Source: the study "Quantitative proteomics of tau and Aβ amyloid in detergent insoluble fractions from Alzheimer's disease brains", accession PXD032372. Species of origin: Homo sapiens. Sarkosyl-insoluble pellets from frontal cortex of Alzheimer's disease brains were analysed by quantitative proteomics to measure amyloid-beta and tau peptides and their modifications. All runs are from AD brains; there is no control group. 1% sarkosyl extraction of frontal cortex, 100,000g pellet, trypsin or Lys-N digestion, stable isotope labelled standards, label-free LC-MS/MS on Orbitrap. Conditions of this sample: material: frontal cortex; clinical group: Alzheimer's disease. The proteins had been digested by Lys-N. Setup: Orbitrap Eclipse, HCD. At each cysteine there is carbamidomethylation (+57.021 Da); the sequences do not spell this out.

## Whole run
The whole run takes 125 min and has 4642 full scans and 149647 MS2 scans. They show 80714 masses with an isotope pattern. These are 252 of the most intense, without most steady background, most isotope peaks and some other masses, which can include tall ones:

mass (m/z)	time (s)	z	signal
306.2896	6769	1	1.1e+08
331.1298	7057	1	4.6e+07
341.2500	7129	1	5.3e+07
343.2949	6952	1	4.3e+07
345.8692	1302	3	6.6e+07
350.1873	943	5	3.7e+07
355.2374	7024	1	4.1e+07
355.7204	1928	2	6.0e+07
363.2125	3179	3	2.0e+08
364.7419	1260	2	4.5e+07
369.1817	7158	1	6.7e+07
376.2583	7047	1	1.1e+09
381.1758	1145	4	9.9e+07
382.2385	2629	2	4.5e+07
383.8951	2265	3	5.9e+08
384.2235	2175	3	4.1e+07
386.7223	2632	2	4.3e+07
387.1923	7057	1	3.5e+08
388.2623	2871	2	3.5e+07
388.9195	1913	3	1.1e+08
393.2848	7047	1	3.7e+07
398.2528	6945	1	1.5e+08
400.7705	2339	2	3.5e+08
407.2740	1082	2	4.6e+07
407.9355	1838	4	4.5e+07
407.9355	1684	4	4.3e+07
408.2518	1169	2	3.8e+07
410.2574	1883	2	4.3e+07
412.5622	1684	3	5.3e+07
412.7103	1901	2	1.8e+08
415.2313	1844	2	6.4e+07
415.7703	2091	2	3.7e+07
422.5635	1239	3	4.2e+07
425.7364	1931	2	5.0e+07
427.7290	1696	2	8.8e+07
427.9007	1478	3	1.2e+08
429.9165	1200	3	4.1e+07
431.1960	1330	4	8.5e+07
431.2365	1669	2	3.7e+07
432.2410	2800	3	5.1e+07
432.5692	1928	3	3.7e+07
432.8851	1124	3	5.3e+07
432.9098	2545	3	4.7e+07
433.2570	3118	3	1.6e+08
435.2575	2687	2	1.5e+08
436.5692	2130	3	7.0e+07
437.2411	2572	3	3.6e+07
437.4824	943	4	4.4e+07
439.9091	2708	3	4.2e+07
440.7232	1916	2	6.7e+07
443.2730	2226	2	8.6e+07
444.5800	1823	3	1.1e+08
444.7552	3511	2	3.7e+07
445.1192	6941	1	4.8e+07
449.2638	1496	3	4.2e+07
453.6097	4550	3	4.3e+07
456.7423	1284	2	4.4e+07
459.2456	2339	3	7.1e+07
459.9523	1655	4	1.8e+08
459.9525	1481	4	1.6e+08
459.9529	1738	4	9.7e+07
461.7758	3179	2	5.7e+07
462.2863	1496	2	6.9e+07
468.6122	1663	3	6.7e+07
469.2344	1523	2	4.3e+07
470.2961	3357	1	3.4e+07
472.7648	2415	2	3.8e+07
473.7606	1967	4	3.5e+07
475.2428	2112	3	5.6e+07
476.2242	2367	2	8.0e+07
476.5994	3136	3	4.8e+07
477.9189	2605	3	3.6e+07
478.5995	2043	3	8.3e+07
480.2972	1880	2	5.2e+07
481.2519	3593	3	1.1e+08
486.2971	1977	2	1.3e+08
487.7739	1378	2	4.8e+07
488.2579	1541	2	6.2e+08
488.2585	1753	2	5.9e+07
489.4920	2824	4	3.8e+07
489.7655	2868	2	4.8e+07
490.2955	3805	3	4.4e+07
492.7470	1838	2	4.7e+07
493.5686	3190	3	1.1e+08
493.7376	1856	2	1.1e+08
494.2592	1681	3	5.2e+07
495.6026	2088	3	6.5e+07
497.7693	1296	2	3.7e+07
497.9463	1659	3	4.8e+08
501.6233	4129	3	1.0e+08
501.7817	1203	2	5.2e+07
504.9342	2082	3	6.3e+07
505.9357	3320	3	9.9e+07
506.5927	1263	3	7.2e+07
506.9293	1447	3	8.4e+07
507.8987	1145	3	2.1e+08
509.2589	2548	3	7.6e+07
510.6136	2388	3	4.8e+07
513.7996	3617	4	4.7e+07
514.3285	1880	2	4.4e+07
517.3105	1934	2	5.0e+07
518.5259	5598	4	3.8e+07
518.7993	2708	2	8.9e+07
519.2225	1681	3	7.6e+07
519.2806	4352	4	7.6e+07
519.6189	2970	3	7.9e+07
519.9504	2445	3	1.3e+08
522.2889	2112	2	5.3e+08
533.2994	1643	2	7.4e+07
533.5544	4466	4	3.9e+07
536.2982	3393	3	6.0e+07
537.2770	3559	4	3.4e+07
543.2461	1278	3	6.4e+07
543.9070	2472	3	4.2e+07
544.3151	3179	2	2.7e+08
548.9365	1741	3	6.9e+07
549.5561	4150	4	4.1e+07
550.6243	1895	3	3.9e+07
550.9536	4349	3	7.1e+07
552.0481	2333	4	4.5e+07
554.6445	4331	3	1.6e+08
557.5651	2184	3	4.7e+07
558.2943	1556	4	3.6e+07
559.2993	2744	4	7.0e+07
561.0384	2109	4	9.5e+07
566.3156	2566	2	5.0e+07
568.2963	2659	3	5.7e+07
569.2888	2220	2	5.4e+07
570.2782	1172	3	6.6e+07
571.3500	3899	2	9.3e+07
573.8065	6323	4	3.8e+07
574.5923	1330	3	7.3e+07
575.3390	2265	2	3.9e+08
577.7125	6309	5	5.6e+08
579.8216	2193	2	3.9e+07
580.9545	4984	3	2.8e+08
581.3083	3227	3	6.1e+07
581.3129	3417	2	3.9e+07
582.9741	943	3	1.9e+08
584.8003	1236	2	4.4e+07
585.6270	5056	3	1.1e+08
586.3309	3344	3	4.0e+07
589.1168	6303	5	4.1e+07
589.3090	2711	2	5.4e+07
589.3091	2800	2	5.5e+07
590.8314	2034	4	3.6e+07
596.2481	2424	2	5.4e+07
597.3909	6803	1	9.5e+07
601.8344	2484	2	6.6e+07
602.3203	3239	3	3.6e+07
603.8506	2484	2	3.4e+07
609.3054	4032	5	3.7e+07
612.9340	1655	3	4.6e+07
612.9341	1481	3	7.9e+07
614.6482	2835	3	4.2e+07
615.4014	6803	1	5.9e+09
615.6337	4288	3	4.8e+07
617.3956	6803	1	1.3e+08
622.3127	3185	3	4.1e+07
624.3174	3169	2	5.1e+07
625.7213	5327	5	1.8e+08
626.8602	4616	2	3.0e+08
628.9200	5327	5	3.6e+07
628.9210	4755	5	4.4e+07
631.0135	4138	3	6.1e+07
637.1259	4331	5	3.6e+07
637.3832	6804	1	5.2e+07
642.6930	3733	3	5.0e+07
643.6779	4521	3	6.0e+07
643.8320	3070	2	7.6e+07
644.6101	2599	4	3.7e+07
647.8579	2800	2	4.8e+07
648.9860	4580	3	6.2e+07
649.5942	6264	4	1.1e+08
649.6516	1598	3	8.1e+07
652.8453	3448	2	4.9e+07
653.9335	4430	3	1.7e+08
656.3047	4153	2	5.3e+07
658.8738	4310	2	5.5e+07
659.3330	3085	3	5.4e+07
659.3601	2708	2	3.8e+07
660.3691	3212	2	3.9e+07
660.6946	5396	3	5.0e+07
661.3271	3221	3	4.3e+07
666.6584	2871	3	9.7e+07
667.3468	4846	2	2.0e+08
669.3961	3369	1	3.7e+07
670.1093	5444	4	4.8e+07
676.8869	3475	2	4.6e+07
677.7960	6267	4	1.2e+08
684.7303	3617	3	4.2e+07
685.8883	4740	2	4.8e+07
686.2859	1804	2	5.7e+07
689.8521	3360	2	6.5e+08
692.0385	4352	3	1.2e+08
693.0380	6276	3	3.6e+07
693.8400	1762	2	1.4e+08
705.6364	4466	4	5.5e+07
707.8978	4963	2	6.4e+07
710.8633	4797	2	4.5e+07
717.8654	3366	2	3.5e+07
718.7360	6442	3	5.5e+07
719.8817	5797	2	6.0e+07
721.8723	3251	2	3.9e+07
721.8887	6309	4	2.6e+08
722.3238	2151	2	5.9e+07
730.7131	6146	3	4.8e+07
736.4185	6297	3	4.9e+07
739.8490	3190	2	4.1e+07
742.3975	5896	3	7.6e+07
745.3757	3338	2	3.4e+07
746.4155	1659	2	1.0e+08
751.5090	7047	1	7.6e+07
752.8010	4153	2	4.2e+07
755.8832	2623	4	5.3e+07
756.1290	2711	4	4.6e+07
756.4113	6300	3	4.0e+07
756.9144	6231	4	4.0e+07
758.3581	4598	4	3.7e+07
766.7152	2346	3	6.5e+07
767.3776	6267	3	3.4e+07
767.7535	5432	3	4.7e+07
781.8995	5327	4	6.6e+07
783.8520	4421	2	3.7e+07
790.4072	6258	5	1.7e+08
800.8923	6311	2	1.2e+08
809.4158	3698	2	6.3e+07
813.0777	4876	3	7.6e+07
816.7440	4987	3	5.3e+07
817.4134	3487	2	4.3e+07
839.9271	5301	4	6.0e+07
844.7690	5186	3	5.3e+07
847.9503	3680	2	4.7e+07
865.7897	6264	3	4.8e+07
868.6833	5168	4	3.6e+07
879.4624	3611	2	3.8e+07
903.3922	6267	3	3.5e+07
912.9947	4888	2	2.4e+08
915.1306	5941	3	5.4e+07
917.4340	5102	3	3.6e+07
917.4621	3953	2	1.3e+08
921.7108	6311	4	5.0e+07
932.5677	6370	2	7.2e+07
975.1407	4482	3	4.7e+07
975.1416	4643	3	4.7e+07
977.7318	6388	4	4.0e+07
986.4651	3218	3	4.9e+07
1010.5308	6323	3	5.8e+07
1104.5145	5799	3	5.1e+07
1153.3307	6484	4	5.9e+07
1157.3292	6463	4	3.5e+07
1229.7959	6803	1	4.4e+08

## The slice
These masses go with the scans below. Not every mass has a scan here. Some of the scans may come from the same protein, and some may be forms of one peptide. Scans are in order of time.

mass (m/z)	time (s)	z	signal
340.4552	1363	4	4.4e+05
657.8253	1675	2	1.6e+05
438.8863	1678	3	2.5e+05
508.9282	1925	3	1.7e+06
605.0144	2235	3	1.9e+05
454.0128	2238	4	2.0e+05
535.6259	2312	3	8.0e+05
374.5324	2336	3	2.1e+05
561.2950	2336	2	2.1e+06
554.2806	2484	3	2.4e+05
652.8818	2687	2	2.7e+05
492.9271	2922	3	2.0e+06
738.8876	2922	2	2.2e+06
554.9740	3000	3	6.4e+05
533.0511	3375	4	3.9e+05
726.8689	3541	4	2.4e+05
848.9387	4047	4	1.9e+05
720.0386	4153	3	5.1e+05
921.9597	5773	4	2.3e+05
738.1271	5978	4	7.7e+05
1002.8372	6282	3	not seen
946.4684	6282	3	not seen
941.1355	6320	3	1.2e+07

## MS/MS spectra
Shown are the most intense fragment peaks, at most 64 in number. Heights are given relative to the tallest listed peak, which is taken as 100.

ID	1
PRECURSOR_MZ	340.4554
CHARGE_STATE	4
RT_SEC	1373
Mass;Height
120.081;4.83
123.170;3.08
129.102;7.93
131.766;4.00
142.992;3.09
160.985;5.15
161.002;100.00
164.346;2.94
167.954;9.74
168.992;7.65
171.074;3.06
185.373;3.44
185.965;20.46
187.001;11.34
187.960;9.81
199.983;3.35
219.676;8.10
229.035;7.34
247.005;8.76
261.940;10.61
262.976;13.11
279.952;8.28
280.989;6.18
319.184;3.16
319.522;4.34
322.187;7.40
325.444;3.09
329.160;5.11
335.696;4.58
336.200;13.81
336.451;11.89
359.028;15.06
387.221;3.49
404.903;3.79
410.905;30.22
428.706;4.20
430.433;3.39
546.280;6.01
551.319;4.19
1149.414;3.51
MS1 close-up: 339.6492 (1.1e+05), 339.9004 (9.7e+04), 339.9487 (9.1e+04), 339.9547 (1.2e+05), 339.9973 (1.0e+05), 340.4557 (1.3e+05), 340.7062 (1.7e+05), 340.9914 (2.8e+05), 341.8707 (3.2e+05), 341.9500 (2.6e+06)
Best candidate: no reliable match

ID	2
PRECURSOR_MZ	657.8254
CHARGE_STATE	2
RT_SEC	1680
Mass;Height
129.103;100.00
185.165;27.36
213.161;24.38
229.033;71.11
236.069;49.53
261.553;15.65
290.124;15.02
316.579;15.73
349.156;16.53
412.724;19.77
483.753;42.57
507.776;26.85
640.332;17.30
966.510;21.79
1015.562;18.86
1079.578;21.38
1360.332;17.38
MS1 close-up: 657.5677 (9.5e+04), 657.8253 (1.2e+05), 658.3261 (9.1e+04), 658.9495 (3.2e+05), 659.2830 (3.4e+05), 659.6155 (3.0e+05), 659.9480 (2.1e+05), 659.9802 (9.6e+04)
Best candidate: KSGTALHEAALCG, probability 90%
Source protein: Caskin-1 (CASKIN1, Q8WXD9)
Fragment ions: 236.07 is y2+; 483.75 is b10++; 966.51 is b10+; 1079.58 is b11+; 412.72 is b8++; 349.16 is y3+

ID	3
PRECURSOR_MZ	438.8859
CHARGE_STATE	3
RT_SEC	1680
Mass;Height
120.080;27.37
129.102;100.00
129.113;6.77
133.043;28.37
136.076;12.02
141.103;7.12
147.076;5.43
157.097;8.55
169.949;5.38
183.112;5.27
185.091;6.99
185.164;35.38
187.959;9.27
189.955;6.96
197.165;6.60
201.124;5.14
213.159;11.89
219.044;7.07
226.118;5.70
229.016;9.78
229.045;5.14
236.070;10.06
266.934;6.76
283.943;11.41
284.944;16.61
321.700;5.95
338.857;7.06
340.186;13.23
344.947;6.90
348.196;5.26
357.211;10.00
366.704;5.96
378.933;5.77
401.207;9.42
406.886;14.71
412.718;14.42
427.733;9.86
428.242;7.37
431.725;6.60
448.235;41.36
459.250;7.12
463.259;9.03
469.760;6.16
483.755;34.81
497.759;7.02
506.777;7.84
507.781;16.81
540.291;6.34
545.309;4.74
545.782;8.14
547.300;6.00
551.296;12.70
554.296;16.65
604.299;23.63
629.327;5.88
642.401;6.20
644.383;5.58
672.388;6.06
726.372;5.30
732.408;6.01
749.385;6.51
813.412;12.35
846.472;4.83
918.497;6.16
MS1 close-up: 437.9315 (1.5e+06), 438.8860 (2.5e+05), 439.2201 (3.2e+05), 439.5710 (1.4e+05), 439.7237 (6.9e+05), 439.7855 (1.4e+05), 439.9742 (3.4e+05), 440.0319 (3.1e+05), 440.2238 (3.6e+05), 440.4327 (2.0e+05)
Same neutral mass as scan 2, at another charge and at about the same time. Shared peaks include scan 2's b8++, b10++ and y2+.
Best candidate: KSGTALHEAALCG, probability 90%
Source protein: Caskin-1 (CASKIN1, Q8WXD9)
Fragment ions: 448.24 is b9++; 483.76 is b10++; 133.04 is imm(C(cam)); 412.72 is b8++; 236.07 is y2+; 540.29 is b11++; 348.20 is b7++

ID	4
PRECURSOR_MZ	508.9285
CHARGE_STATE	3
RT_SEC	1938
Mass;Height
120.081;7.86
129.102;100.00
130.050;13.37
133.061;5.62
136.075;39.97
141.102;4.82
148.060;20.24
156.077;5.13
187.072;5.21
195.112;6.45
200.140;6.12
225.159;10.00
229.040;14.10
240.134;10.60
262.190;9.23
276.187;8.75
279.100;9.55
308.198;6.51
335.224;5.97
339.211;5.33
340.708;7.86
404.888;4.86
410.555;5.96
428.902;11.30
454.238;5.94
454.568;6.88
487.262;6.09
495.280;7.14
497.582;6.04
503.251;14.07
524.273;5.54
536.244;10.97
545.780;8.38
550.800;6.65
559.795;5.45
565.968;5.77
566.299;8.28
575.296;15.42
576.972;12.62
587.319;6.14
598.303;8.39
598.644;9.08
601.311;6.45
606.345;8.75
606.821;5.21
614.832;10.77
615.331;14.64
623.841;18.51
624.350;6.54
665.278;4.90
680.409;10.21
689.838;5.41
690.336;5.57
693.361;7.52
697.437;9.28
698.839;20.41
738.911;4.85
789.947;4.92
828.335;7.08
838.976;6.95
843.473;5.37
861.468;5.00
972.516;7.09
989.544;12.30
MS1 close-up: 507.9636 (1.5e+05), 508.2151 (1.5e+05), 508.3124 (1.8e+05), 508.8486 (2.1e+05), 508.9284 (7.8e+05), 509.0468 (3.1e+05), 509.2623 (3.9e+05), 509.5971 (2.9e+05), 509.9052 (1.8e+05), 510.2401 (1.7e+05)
Best candidate: KARIVEYEKEME, probability 99%
Source protein: ATP synthase peripheral stalk subunit d, mitochondrial (ATP5PD, O75947)
Fragment ions: 136.08 is imm(Y); 698.84 is y11++; 148.06 is y1+; 623.84 is b10++; 615.33 is b10-NH3++; 503.25 is parent-NH3+++; 130.05 is y1-H2O+; 989.54 is b8+; 536.24 is y4+; 614.83 is b10-H2O++; 680.41 is b6-NH3+; 279.10 is y2+; 697.44 is b6+; 276.19 is b5-NH3++; 340.71 is b6-NH3++; 495.28 is b8++; 972.52 is b8-NH3+; 828.34 is y6+; 550.80 is b9-NH3++; 200.14 is b2+; 690.34 is y11-NH3++; 689.84 is y11-H2O++; 843.47 is b7-NH3+; 339.21 is b3-NH3+; 665.28 is y5+

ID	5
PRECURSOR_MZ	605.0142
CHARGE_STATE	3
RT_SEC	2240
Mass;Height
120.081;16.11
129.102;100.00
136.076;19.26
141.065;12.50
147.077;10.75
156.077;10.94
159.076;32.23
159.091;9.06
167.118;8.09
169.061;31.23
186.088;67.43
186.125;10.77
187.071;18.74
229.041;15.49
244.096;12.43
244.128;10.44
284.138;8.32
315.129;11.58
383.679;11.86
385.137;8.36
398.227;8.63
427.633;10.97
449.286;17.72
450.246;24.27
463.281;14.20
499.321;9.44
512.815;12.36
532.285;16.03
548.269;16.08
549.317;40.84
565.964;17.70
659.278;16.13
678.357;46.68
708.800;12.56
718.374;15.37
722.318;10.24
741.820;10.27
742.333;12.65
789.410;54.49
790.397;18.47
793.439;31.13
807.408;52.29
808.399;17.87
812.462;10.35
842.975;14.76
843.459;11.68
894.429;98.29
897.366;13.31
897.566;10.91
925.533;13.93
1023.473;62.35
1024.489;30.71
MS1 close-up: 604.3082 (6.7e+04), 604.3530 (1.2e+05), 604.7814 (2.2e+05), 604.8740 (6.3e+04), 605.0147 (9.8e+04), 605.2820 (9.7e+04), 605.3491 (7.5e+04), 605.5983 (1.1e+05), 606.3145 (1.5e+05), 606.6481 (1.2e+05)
Best candidate: KVVARSGNIVAGIANESK, probability 90%
Source protein: GMP synthase [glutamine-hydrolyzing] (GMPS, P49915)
Fragment ions: 129.10 is y1-H2O+; 789.41 is y8+; 793.44 is y16++; 548.27 is y5+; 718.37 is y7+; 842.98 is y17++; 463.28 is b9++; 512.82 is b10++; 812.46 is b8+; 398.23 is b8-NH3++

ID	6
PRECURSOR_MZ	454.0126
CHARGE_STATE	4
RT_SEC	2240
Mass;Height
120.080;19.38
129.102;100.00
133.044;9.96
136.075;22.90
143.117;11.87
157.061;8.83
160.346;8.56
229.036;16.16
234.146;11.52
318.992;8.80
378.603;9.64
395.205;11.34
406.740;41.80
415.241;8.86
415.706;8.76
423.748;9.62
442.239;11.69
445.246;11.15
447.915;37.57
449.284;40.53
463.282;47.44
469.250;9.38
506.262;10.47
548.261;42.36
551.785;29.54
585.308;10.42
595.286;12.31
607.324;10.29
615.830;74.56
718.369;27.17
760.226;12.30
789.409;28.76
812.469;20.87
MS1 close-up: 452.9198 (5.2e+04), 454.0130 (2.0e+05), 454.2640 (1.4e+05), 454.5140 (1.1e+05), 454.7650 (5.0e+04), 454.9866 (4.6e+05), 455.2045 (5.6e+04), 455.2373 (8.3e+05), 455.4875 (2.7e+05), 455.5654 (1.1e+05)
Same neutral mass as scan 5, in a different charge state and at about the same time. Recurring here: scan 5's b8+, b9++, y5+, y7+ and y8+.
Best candidate: KVVARSGNIVAGIANESK, probability 90%
Source protein: GMP synthase [glutamine-hydrolyzing] (GMPS, P49915)
Fragment ions: 129.10 is y1-H2O+; 463.28 is b9++; 548.26 is y5+; 406.74 is b8++; 789.41 is y8+; 718.37 is y7+; 812.47 is b8+; 234.15 is y2+; 395.21 is y8++

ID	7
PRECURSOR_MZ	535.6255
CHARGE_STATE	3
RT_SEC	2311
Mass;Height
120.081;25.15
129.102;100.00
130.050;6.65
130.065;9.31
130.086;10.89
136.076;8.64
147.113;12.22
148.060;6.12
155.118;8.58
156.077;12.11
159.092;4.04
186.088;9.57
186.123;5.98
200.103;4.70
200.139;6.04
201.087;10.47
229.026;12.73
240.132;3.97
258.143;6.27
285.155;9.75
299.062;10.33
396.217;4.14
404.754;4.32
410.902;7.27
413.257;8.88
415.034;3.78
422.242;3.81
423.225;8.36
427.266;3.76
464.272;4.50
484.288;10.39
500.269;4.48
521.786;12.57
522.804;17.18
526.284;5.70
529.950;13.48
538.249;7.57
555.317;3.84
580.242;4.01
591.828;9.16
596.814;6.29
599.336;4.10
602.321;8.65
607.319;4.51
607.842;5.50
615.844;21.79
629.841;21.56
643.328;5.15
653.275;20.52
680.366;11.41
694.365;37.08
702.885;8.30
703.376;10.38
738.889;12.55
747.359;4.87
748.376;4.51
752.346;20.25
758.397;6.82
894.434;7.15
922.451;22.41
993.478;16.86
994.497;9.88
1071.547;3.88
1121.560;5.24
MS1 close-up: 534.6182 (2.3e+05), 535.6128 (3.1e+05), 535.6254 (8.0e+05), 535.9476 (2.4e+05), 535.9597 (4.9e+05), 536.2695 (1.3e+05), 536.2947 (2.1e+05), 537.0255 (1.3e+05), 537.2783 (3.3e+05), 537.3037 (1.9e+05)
Best candidate: KANVAKAGLVDDFEK, probability 99%
Source protein: ATP synthase peripheral stalk subunit d, mitochondrial (ATP5PD, O75947)
Fragment ions: 129.10 is y1-H2O+; 694.37 is y13-H2O++; 120.08 is imm(F); 922.45 is y8+; 653.28 is y5+; 752.35 is y6+; 993.48 is y9+; 529.95 is parent-NH3+++; 738.89 is y14++; 147.11 is y1+; 130.09 is y1-NH3+; 484.29 is b5+; 703.38 is y13++; 285.16 is int. ANV; 591.83 is b12++; 423.23 is y3+; 538.25 is y4+; 596.81 is y11++; 258.14 is y2-H2O+; 200.14 is b2+; 427.27 is b9++

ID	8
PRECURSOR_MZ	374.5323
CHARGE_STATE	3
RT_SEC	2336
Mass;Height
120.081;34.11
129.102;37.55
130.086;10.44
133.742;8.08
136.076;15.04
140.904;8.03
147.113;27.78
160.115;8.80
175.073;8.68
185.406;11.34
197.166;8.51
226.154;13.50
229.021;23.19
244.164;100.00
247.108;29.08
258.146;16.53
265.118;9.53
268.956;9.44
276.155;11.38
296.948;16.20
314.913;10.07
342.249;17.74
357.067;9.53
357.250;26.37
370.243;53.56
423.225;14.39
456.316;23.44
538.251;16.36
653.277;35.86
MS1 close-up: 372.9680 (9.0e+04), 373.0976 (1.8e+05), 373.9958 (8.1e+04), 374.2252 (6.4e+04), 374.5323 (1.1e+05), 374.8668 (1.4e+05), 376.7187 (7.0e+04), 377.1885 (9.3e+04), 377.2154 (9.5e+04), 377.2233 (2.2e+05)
Against scan 7, this peptide measures about 483.28 Da lighter. Recurring here: scan 7's y1+, y3+, y4+ and y5+.
Best candidate: KAGLVDDFEK, probability 99%
Source protein: ATP synthase peripheral stalk subunit d, mitochondrial (ATP5PD, O75947)
Fragment ions: 370.24 is b4+; 129.10 is y1-H2O+; 653.28 is y5+; 120.08 is b3-H2O++; 147.11 is y1+; 342.25 is a4+; 258.15 is y2-H2O+; 538.25 is y4+; 423.23 is y3+; 226.15 is b5-H2O++; 276.16 is y2+; 130.09 is y1-NH3+

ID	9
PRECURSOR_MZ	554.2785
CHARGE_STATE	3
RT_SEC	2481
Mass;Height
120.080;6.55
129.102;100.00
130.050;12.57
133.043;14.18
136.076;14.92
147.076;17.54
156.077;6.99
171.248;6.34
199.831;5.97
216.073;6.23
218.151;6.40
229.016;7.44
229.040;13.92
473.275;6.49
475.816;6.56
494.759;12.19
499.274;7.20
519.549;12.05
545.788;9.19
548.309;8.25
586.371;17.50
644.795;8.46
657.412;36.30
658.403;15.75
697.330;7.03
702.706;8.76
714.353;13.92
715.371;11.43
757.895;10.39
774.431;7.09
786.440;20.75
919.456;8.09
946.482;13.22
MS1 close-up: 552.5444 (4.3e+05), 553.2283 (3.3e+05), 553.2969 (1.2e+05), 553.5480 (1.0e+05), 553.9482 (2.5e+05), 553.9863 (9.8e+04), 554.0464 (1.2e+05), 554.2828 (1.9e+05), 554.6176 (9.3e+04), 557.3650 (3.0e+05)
Best candidate: KPLCSQ[Deamidated]CEAGRLLQ, probability 50% or KPLCSQCEAGRLLQ with an M+1 precursor, probability 40%
Source protein: Voltage-dependent calcium channel subunit alpha-2/delta-2 (CACNA2D2, Q9NY47)
Fragment ions, taking the likeliest candidate: 657.41 is y6+; 786.44 is y7+; 147.08 is y1+; 586.37 is y5+; 133.04 is imm(C(cam)); 946.48 is y8+; 130.05 is y1-NH3+; 644.80 is b11++; 499.27 is b4+; 697.33 is b6-H2O+

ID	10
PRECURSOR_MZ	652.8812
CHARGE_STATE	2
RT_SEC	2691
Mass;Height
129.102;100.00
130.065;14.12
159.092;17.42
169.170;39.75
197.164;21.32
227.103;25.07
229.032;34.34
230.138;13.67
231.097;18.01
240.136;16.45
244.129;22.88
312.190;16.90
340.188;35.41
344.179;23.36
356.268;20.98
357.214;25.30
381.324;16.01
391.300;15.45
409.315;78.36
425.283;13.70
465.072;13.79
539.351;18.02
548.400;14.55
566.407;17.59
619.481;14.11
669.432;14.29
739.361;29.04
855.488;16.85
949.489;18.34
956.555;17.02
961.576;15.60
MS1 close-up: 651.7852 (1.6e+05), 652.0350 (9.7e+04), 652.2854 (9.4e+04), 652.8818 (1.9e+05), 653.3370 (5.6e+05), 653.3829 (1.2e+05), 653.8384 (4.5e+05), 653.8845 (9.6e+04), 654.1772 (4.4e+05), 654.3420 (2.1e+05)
Best candidate: KKVPLPGPGSPEV, probability 90%
Source protein: Caskin-1 (CASKIN1, Q8WXD9)
Fragment ions: 739.36 is y8+; 344.18 is y3+; 356.27 is b3+; 949.49 is y10+; 566.41 is b5+; 961.58 is b10+; 548.40 is b5-H2O+

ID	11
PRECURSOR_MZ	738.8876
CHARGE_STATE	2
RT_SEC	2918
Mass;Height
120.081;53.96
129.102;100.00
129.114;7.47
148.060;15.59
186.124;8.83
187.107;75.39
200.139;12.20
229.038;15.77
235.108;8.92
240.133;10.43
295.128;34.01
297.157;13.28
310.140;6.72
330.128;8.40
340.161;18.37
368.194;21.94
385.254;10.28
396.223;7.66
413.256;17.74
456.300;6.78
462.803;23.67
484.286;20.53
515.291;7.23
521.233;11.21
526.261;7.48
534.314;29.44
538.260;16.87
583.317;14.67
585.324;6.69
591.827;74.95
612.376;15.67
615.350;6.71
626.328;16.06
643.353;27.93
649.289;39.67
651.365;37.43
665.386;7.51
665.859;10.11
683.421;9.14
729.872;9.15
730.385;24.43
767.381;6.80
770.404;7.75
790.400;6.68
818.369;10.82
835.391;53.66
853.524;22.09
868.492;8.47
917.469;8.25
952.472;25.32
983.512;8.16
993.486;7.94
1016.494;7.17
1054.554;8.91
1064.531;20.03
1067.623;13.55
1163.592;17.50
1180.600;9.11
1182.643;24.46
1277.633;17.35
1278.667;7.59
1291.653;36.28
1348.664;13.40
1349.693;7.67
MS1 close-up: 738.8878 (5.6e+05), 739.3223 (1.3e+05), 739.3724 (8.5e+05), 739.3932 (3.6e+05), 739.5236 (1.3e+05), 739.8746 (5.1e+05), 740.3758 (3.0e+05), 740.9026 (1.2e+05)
Compared with scan 7, the neutral mass is about 128.09 Da lighter. The peaks in common include scan 7's b2+, b5+ and b12++. Shifted by that mass: that scan's y3+ to 295.13 (y2+ here).
Best candidate: KANVAKAGLVDDFE, probability 99%
Source protein: ATP synthase peripheral stalk subunit d, mitochondrial (ATP5PD, O75947)
Fragment ions: 591.83 is b12++; 120.08 is imm(F); 295.13 is y2+; 534.31 is b11++; 1182.64 is b12+; 853.52 is b9+; 484.29 is b5+; 1064.53 is y10+; 413.26 is b4+; 1163.59 is y11+; 1277.63 is y12+; 612.38 is b6+; 148.06 is y1+; 583.32 is b12-NH3++; 1067.62 is b11+; 1348.66 is y13+; 297.16 is b3-NH3+; 200.14 is b2+; 385.25 is a4+; 683.42 is b7+; 330.13 is int. VDD; 993.49 is y9+; 396.22 is b4-NH3+

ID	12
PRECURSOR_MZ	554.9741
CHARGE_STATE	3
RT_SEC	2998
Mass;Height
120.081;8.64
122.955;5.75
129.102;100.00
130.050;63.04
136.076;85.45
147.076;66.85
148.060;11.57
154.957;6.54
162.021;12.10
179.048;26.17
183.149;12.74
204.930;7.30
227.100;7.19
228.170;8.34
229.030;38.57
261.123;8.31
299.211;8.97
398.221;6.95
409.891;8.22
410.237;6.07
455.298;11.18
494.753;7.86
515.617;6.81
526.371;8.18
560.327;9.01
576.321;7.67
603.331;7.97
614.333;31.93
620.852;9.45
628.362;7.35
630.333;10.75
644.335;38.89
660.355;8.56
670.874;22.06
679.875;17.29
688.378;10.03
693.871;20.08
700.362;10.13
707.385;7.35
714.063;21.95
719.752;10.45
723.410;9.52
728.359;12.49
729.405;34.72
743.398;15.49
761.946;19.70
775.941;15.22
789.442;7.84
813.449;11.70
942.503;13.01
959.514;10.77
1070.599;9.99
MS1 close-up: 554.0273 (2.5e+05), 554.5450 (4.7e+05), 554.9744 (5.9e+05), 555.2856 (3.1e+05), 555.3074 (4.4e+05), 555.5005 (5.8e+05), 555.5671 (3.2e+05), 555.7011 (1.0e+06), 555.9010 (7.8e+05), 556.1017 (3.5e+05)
Best candidate: KVVGAVGSDEKVAYLQ, probability 90%
Source protein: Prostaglandin reductase 1 (PTGR1, Q14914)
Fragment ions: 136.08 is imm(Y); 147.08 is y1+; 130.05 is y1-NH3+; 693.87 is b14-NH3++; 942.50 is b10+; 813.45 is b9+; 455.30 is b5+; 1070.60 is b11+; 620.85 is b13++; 299.21 is int. KVA; 228.17 is b2+; 576.32 is b12-H2O++; 398.22 is b9-H2O++

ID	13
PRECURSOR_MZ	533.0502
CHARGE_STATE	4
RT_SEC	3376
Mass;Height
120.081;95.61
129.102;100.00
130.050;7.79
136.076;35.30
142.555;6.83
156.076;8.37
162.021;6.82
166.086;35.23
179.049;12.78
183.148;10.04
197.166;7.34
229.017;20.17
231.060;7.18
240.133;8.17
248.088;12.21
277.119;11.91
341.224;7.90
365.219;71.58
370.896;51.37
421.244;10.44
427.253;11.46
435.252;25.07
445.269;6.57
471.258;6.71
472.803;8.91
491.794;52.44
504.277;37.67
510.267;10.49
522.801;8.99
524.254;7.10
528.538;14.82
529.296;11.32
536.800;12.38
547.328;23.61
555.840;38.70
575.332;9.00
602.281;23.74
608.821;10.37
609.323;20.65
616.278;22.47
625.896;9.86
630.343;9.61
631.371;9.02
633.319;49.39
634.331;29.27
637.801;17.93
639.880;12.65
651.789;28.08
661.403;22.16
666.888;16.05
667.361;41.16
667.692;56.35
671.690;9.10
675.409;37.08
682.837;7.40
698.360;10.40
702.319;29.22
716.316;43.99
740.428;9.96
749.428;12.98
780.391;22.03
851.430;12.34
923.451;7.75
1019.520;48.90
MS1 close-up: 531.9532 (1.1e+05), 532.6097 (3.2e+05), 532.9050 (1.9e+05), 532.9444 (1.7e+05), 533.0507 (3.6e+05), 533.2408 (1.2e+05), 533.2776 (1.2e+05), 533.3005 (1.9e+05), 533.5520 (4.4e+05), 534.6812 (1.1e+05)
Best candidate: KIQLLRRSDPAAFESRLE, probability 90%
Source protein: ATP synthase mitochondrial F1 complex assembly factor 1 (ATPAF1, Q5TC12)
Fragment ions: 120.08 is imm(F); 667.69 is y17+++; 370.90 is b9+++; 633.32 is y5+; 1019.52 is y9+; 555.84 is b9++; 504.28 is y4+; 675.41 is b12++; 602.28 is y11-H2O++; 547.33 is b9-NH3++; 780.39 is y6+; 666.89 is b12-NH3++; 528.54 is parent-H2O++++; 639.88 is b11++; 851.43 is y7+; 277.12 is int. FE; 510.27 is y9++; 740.43 is b13-NH3++; 631.37 is b11-NH3++; 240.13 is int. PAA; 130.05 is y1-H2O+

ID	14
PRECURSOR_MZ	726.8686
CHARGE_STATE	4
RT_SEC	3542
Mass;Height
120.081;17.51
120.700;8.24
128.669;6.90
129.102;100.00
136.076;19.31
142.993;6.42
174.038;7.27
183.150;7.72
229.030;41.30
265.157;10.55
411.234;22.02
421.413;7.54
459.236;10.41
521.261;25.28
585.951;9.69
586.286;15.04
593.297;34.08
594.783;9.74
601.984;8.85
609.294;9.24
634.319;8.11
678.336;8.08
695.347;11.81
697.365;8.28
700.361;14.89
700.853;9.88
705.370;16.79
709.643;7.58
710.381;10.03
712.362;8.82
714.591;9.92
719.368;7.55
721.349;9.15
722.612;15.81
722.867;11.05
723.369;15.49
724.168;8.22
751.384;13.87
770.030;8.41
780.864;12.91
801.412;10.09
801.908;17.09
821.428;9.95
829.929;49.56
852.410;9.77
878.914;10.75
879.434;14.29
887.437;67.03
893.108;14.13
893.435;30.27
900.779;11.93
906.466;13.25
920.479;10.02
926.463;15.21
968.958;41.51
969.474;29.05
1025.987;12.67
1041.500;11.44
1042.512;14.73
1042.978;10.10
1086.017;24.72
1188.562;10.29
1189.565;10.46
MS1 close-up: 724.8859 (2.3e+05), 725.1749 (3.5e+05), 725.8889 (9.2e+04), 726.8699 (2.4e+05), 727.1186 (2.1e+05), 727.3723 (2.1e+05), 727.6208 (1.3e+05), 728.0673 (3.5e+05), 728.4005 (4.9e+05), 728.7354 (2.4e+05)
Best candidate: KVINAAHSFYN[Deamidated]GTTTLPISDEDRTPR, probability 90%
Source protein: GMP synthase [glutamine-hydrolyzing] (GMPS, P49915)
Fragment ions: 887.44 is y16++; 829.93 is y15++; 968.96 is y17++; 593.30 is y10++; 893.44 is y24+++ M+1; 1086.02 is y19++; 411.23 is b8++; 136.08 is imm(Y); 120.08 is imm(F); 801.91 is y14++ M+1; 722.61 is parent-NH3++++; 700.36 is y12++; 1042.51 is y18++; 893.11 is y24+++; 695.35 is y18+++; 722.87 is parent-NH3++++ M+1; 878.91 is y16-NH3++; 1188.56 is b22++; 801.41 is y14++; 770.03 is y20+++

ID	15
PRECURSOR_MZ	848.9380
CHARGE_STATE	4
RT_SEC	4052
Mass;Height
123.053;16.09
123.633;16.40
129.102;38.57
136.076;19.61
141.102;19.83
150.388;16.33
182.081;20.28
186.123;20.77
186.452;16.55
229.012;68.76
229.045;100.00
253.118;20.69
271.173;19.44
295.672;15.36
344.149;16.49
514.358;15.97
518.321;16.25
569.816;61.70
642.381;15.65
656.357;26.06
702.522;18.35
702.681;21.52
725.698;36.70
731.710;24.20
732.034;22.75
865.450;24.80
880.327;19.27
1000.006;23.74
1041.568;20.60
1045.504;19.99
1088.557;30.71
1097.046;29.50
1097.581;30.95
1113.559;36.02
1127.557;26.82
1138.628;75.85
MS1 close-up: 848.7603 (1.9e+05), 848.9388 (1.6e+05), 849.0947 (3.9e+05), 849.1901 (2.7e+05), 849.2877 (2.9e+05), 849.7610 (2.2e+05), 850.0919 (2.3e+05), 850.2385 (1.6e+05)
Best candidate: KRAGSRAGTEPSLPQGSSSSGPSAPPEEIWVLR with an M+1 precursor, probability 60%
Source protein: Caskin-1 (CASKIN1, Q8WXD9), if the peptide is right
Fragment ions: 1138.63 is y9+; 569.82 is y9++; 1097.58 is y21++; 1088.56 is y32+++; 1127.56 is b24++; 656.36 is b13++; 1000.01 is b21++; 1041.57 is y8+; 271.17 is y2-NH3+

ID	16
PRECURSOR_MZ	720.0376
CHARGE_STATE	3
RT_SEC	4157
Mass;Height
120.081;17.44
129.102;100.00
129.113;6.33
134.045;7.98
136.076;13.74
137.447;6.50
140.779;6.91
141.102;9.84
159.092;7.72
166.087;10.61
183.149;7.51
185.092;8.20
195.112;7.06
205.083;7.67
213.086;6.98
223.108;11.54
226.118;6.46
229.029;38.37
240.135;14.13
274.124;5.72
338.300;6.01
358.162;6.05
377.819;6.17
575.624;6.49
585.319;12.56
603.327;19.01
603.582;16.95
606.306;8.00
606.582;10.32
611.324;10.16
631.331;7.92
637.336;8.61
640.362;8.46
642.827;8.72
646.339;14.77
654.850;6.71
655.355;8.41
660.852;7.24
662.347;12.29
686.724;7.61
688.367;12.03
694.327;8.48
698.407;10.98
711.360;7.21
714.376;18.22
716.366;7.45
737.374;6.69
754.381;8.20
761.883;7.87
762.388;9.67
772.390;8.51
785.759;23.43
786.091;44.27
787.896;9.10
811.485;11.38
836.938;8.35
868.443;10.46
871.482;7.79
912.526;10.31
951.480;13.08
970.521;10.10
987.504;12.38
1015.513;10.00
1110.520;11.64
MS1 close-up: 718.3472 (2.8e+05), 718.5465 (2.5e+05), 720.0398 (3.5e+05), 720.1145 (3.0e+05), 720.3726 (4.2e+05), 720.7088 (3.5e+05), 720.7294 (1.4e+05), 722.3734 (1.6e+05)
Best candidate: KEEVVLLTHGDSVDKVADGF, probability 99%
Source protein: GMP synthase [glutamine-hydrolyzing] (GMPS, P49915)
Fragment ions: 714.38 is parent-NH3+++; 120.08 is imm(F); 646.34 is b12-NH3++; 240.14 is b2-H2O+; 585.32 is b5+; 223.11 is y2+; 811.49 is b7+; 698.41 is b6+; 166.09 is y1+; 912.53 is b8+; 611.32 is b11++; 1015.51 is y19++; 762.39 is b14++ M+1; 655.36 is b12++ M+1; 836.94 is y16++; 185.09 is b3-H2O++; 761.88 is b14++; 654.85 is b12++; 358.16 is int. EEV

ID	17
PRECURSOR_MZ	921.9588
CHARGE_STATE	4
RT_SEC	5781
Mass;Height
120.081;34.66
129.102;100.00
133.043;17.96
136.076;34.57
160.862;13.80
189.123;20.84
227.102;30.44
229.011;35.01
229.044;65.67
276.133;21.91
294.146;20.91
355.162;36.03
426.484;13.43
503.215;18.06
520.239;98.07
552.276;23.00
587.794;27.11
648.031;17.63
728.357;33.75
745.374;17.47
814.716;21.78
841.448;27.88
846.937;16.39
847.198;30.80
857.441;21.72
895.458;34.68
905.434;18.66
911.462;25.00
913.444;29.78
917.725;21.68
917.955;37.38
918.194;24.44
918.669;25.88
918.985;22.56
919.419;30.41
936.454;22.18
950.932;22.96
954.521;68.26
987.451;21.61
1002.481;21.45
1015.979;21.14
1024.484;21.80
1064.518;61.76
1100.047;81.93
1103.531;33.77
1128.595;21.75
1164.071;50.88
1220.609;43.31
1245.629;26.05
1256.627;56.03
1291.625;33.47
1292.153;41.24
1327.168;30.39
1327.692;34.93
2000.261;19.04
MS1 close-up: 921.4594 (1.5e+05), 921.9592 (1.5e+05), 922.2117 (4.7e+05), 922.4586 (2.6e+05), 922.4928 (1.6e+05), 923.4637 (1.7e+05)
Best candidate: KLEETSACLAAALQAVEEKIRQEDAQGPRDSAAE, probability 90%
Source protein: Caskin-1 (CASKIN1, Q8WXD9)
Fragment ions: 1100.05 is y20++; 1064.52 is y19++; 1164.07 is y21++; 1220.61 is y22++; 895.46 is b24+++; 1103.53 is b10+; 919.42 is b8+; 1327.17 is y25++; 587.79 is b11++; 1245.63 is b12+; 552.28 is b10++; 133.04 is imm(C(cam))

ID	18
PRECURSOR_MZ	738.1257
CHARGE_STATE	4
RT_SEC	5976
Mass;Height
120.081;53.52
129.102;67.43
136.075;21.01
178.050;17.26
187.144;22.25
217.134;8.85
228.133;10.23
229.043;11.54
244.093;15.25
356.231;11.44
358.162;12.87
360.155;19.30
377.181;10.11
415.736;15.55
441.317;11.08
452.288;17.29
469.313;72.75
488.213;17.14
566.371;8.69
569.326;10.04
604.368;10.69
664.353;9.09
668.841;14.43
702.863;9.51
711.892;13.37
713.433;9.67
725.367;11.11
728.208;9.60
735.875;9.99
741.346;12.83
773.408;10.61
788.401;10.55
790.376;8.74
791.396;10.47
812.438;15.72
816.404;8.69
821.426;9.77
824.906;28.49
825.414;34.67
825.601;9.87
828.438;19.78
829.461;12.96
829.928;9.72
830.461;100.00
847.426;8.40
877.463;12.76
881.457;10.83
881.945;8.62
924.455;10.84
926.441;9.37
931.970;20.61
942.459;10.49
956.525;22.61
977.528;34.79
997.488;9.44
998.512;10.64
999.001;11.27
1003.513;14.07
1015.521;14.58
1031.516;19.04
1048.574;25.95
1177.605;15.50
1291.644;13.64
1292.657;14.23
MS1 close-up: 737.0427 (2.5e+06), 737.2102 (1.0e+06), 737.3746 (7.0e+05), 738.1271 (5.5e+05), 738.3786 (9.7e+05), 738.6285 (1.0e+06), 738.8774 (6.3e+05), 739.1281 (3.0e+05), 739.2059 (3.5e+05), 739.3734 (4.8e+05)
Best candidate: KNLIPFDQMTIEDLNEAFPETKLDK, probability 99%
Source protein: ATP synthase peripheral stalk subunit d, mitochondrial (ATP5PD, O75947)
Fragment ions: 830.46 is y7+; 469.31 is b4+; 129.10 is y1-H2O+; 120.08 is imm(F); 977.53 is y8+; 825.41 is y14++ M+1; 824.91 is y14++; 1048.57 is y9+; 956.53 is b8+; 931.97 is y16++; 360.16 is int. PFD; 452.29 is b4-NH3+; 488.21 is int. PFDQ; 812.44 is y7-H2O+; 415.74 is y7++; 1177.61 is y10+; 244.09 is int. DQ; 1292.66 is y11+ M+1; 1291.64 is y11+; 358.16 is int. IED; 356.23 is b3+; 441.32 is a4+; 881.46 is y15++; 604.37 is y5+; 942.46 is b16-H2O++; 228.13 is int. NL; 569.33 is int. PETKL; 821.43 is b14-NH3++; 829.93 is b14++; 713.43 is b6+; 702.86 is y12++; 997.49 is y17++; 566.37 is b5+; 816.40 is y14-NH3++

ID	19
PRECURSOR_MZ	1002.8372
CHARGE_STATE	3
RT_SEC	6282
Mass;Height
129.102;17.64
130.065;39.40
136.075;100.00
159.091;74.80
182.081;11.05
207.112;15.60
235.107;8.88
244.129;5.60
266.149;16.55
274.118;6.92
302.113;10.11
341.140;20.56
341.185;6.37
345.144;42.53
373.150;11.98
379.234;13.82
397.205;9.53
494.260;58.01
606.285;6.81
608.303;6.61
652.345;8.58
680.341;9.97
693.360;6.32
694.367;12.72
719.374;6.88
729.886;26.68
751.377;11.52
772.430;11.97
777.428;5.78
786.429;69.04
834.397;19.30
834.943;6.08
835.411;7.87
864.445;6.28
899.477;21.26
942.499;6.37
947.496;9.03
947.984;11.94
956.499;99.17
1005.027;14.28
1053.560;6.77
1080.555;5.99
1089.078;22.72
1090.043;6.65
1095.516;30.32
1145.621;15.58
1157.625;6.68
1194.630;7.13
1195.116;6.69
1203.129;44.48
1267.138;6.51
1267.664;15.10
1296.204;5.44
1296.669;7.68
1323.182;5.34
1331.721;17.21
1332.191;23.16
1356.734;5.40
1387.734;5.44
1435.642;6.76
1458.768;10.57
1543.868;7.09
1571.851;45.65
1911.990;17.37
Best candidate: KSWNETLTSRLAALPENPPAIDWAYY, probability 99%
Source protein: ATP synthase peripheral stalk subunit d, mitochondrial (ATP5PD, O75947)
Fragment ions: 136.08 is imm(Y); 956.50 is b17++; 159.09 is imm(W); 786.43 is b14++; 494.26 is int. PPAID; 1571.85 is b14+; 1203.13 is b22++; 345.14 is y2+; 1095.52 is y9+; 729.89 is b13++; 1089.08 is b20++; 899.48 is b16++; 1911.99 is b17+; 266.15 is int. PPA; 207.11 is int. AY-CO; 1145.62 is b21++; 1005.03 is b18++; 379.23 is int. PPAI; 694.37 is b12++; 373.15 is int. DWA; 947.98 is b17-NH3++; 182.08 is y1+; 1458.77 is b13+; 302.11 is int. DW; 680.34 is int. PPAIDW; 397.21 is int. PAID; 947.50 is b17-H2O++; 235.11 is int. AY; 274.12 is int. SW; 606.29 is int. PENPPA; 1053.56 is b19++; 1435.64 is y12+; 1080.56 is b20-NH3++; 777.43 is b14-H2O++; 1387.73 is b12+; 1323.18 is b24-NH3++

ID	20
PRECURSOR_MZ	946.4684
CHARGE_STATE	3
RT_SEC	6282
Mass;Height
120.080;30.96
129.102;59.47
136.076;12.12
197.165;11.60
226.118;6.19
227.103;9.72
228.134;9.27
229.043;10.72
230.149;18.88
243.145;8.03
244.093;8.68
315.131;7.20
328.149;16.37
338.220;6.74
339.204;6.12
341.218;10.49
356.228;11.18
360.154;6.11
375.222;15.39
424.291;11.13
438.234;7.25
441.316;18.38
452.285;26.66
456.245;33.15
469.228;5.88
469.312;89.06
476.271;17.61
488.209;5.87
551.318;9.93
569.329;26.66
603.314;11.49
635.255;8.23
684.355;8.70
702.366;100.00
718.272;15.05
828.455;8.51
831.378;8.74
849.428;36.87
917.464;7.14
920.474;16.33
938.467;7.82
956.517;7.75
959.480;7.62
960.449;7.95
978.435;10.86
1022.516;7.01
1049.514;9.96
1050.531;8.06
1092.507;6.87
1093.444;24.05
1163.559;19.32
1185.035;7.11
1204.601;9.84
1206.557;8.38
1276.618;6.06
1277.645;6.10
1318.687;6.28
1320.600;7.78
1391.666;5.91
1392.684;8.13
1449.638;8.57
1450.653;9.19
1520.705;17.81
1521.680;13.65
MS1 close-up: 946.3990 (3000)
Relative to scan 18, this peptide measures about 112.09 Da lighter. The peaks in common include scan 18's b3+, b4+ and b8+.
Best candidate: KNLIPFDQM[Oxidation]TIEDLNEAFPETKLD, probability 99%
Source protein: ATP synthase peripheral stalk subunit d, mitochondrial (ATP5PD, O75947)
Fragment ions: 702.37 is y6+; 469.31 is b4+; 849.43 is y7+; 456.25 is int. PETK; 120.08 is imm(F); 452.29 is b4-NH3+; 569.33 is int. PETKL; 1163.56 is y10+; 230.15 is int. TK; 441.32 is a4+; 1520.71 is y13+; 476.27 is y4+; 328.15 is int. PET; 920.47 is y8+; 375.22 is y3+; 356.23 is b3+; 341.22 is int. NLI; 1049.51 is y9+; 1204.60 is b10+; 227.10 is int. PE; 228.13 is int. NL; 684.36 is y6-H2O+; 244.09 is int. DQ; 828.46 is b7+; 243.15 is b2+; 956.52 is b8+; 315.13 is int. NEA; 1185.04 is y20++; 338.22 is b3-H2O+; 226.12 is b2-NH3+; 339.20 is b3-NH3+; 360.15 is int. PFD; 1391.67 is y12+

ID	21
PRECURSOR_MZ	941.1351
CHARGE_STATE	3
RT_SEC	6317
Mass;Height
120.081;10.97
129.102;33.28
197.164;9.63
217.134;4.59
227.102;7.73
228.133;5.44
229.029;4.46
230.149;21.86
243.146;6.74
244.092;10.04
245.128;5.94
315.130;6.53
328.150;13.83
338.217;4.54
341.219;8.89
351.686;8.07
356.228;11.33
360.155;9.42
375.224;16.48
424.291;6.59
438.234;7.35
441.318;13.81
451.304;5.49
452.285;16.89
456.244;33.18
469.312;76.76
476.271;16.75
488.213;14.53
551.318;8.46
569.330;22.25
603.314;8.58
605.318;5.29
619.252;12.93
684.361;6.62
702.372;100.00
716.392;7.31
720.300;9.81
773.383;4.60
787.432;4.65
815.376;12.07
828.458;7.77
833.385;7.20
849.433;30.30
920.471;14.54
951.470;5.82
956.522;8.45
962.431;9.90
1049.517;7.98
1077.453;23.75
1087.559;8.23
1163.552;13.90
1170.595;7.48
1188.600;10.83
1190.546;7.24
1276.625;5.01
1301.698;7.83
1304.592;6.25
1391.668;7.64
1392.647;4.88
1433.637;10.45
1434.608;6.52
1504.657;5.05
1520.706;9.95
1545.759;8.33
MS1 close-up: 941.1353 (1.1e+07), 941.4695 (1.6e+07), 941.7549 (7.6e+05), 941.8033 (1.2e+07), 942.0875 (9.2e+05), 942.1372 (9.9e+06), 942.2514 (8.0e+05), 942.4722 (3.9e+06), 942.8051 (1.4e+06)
Against scan 20, this peptide measures about 16.00 Da lighter. Recurring here: scan 20's y4+, y6+, y7+, y8+, y9+, y10+, y12+ and y13+. Moved by the same mass: that scan's b10+ to 1188.60.
Best candidate: KNLIPFDQMTIEDLNEAFPETKLD, probability 99%
Source protein: ATP synthase peripheral stalk subunit d, mitochondrial (ATP5PD, O75947)
Fragment ions: 702.37 is y6+; 469.31 is b4+; 456.24 is int. PETK; 849.43 is y7+; 569.33 is int. PETKL; 230.15 is int. TK; 452.29 is b4-NH3+; 476.27 is y4+; 375.22 is y3+; 920.47 is y8+; 488.21 is int. PFDQ; 1163.55 is y10+; 328.15 is int. PET; 441.32 is a4+; 619.25 is int. PFDQM; 356.23 is b3+; 120.08 is imm(F); 1188.60 is b10+; 244.09 is int. DQ; 1520.71 is y13+; 720.30 is int. PFDQMT; 360.16 is int. PFD; 341.22 is int. NLI; 956.52 is b8+; 1545.76 is b13+; 1087.56 is b9+; 351.69 is y6++; 1049.52 is y9+; 1301.70 is b11+; 828.46 is b7+; 227.10 is int. PE; 1391.67 is y12+; 1170.60 is b10-H2O+; 243.15 is b2+; 684.36 is y6-H2O+; 315.13 is int. NEA; 245.13 is int. PF; 951.47 is b16++; 451.30 is b4-H2O+; 228.13 is int. NL; 605.32 is y5+; 1276.63 is y11+; 773.38 is b13++; 217.13 is int. PF-CO; 338.22 is b3-H2O+

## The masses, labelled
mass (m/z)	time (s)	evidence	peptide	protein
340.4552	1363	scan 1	unknown	-
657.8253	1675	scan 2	KSGTALHEAALCG	CASKIN1
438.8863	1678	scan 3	KSGTALHEAALCG	CASKIN1
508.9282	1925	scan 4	KARIVEYEKEME	ATP5PD
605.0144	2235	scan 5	KVVARSGNIVAGIANESK	GMPS
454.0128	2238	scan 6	KVVARSGNIVAGIANESK	GMPS
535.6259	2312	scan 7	KANVAKAGLVDDFEK	ATP5PD
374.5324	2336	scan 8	KAGLVDDFEK	ATP5PD
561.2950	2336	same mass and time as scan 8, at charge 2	KAGLVDDFEK	ATP5PD
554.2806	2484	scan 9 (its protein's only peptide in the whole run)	KPLCSQ[Deamidated]CEAGRLLQ (uncertain)	CACNA2D2 (rests on one peptide)
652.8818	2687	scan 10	KKVPLPGPGSPEV	CASKIN1
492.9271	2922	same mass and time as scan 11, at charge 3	KANVAKAGLVDDFE	ATP5PD
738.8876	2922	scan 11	KANVAKAGLVDDFE	ATP5PD
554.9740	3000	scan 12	KVVGAVGSDEKVAYLQ	PTGR1
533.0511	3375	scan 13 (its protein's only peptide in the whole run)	KIQLLRRSDPAAFESRLE	ATPAF1 (rests on one peptide)
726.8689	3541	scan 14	KVINAAHSFYN[Deamidated]GTTTLPISDEDRTPR	GMPS
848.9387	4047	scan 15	KRAGSRAGTEPSLPQGSSSSGPSAPPEEIWVLR with an M+1 precursor (uncertain)	CASKIN1, if the peptide is right
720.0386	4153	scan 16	KEEVVLLTHGDSVDKVADGF	GMPS
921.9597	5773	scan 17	KLEETSACLAAALQAVEEKIRQEDAQGPRDSAAE	CASKIN1
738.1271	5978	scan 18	KNLIPFDQMTIEDLNEAFPETKLDK	ATP5PD
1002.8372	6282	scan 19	KSWNETLTSRLAALPENPPAIDWAYY	ATP5PD
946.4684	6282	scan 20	KNLIPFDQM[Oxidation]TIEDLNEAFPETKLD	ATP5PD
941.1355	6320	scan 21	KNLIPFDQMTIEDLNEAFPETKLD	ATP5PD

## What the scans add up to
- Scans 2, 3, 10 and 17: 3 peptides of Caskin-1 (CASKIN1, Q8WXD9). These scans cover residues 220-232, 1248-1260 and 1372-1405 of its 1431 residues. Scan 15 may belong here too.
- Scans 4, 7, 8, 11, 18, 19, 20 and 21: 7 peptides of ATP synthase peripheral stalk subunit d, mitochondrial (ATP5PD, O75947). These scans cover residues 32-72, 109-120 and 123-147 of its 161 residues.
- Scans 5, 6, 14 and 16: 3 peptides of GMP synthase [glutamine-hydrolyzing] (GMPS, P49915). These scans cover residues 145-182 and 295-320 of its 693 residues.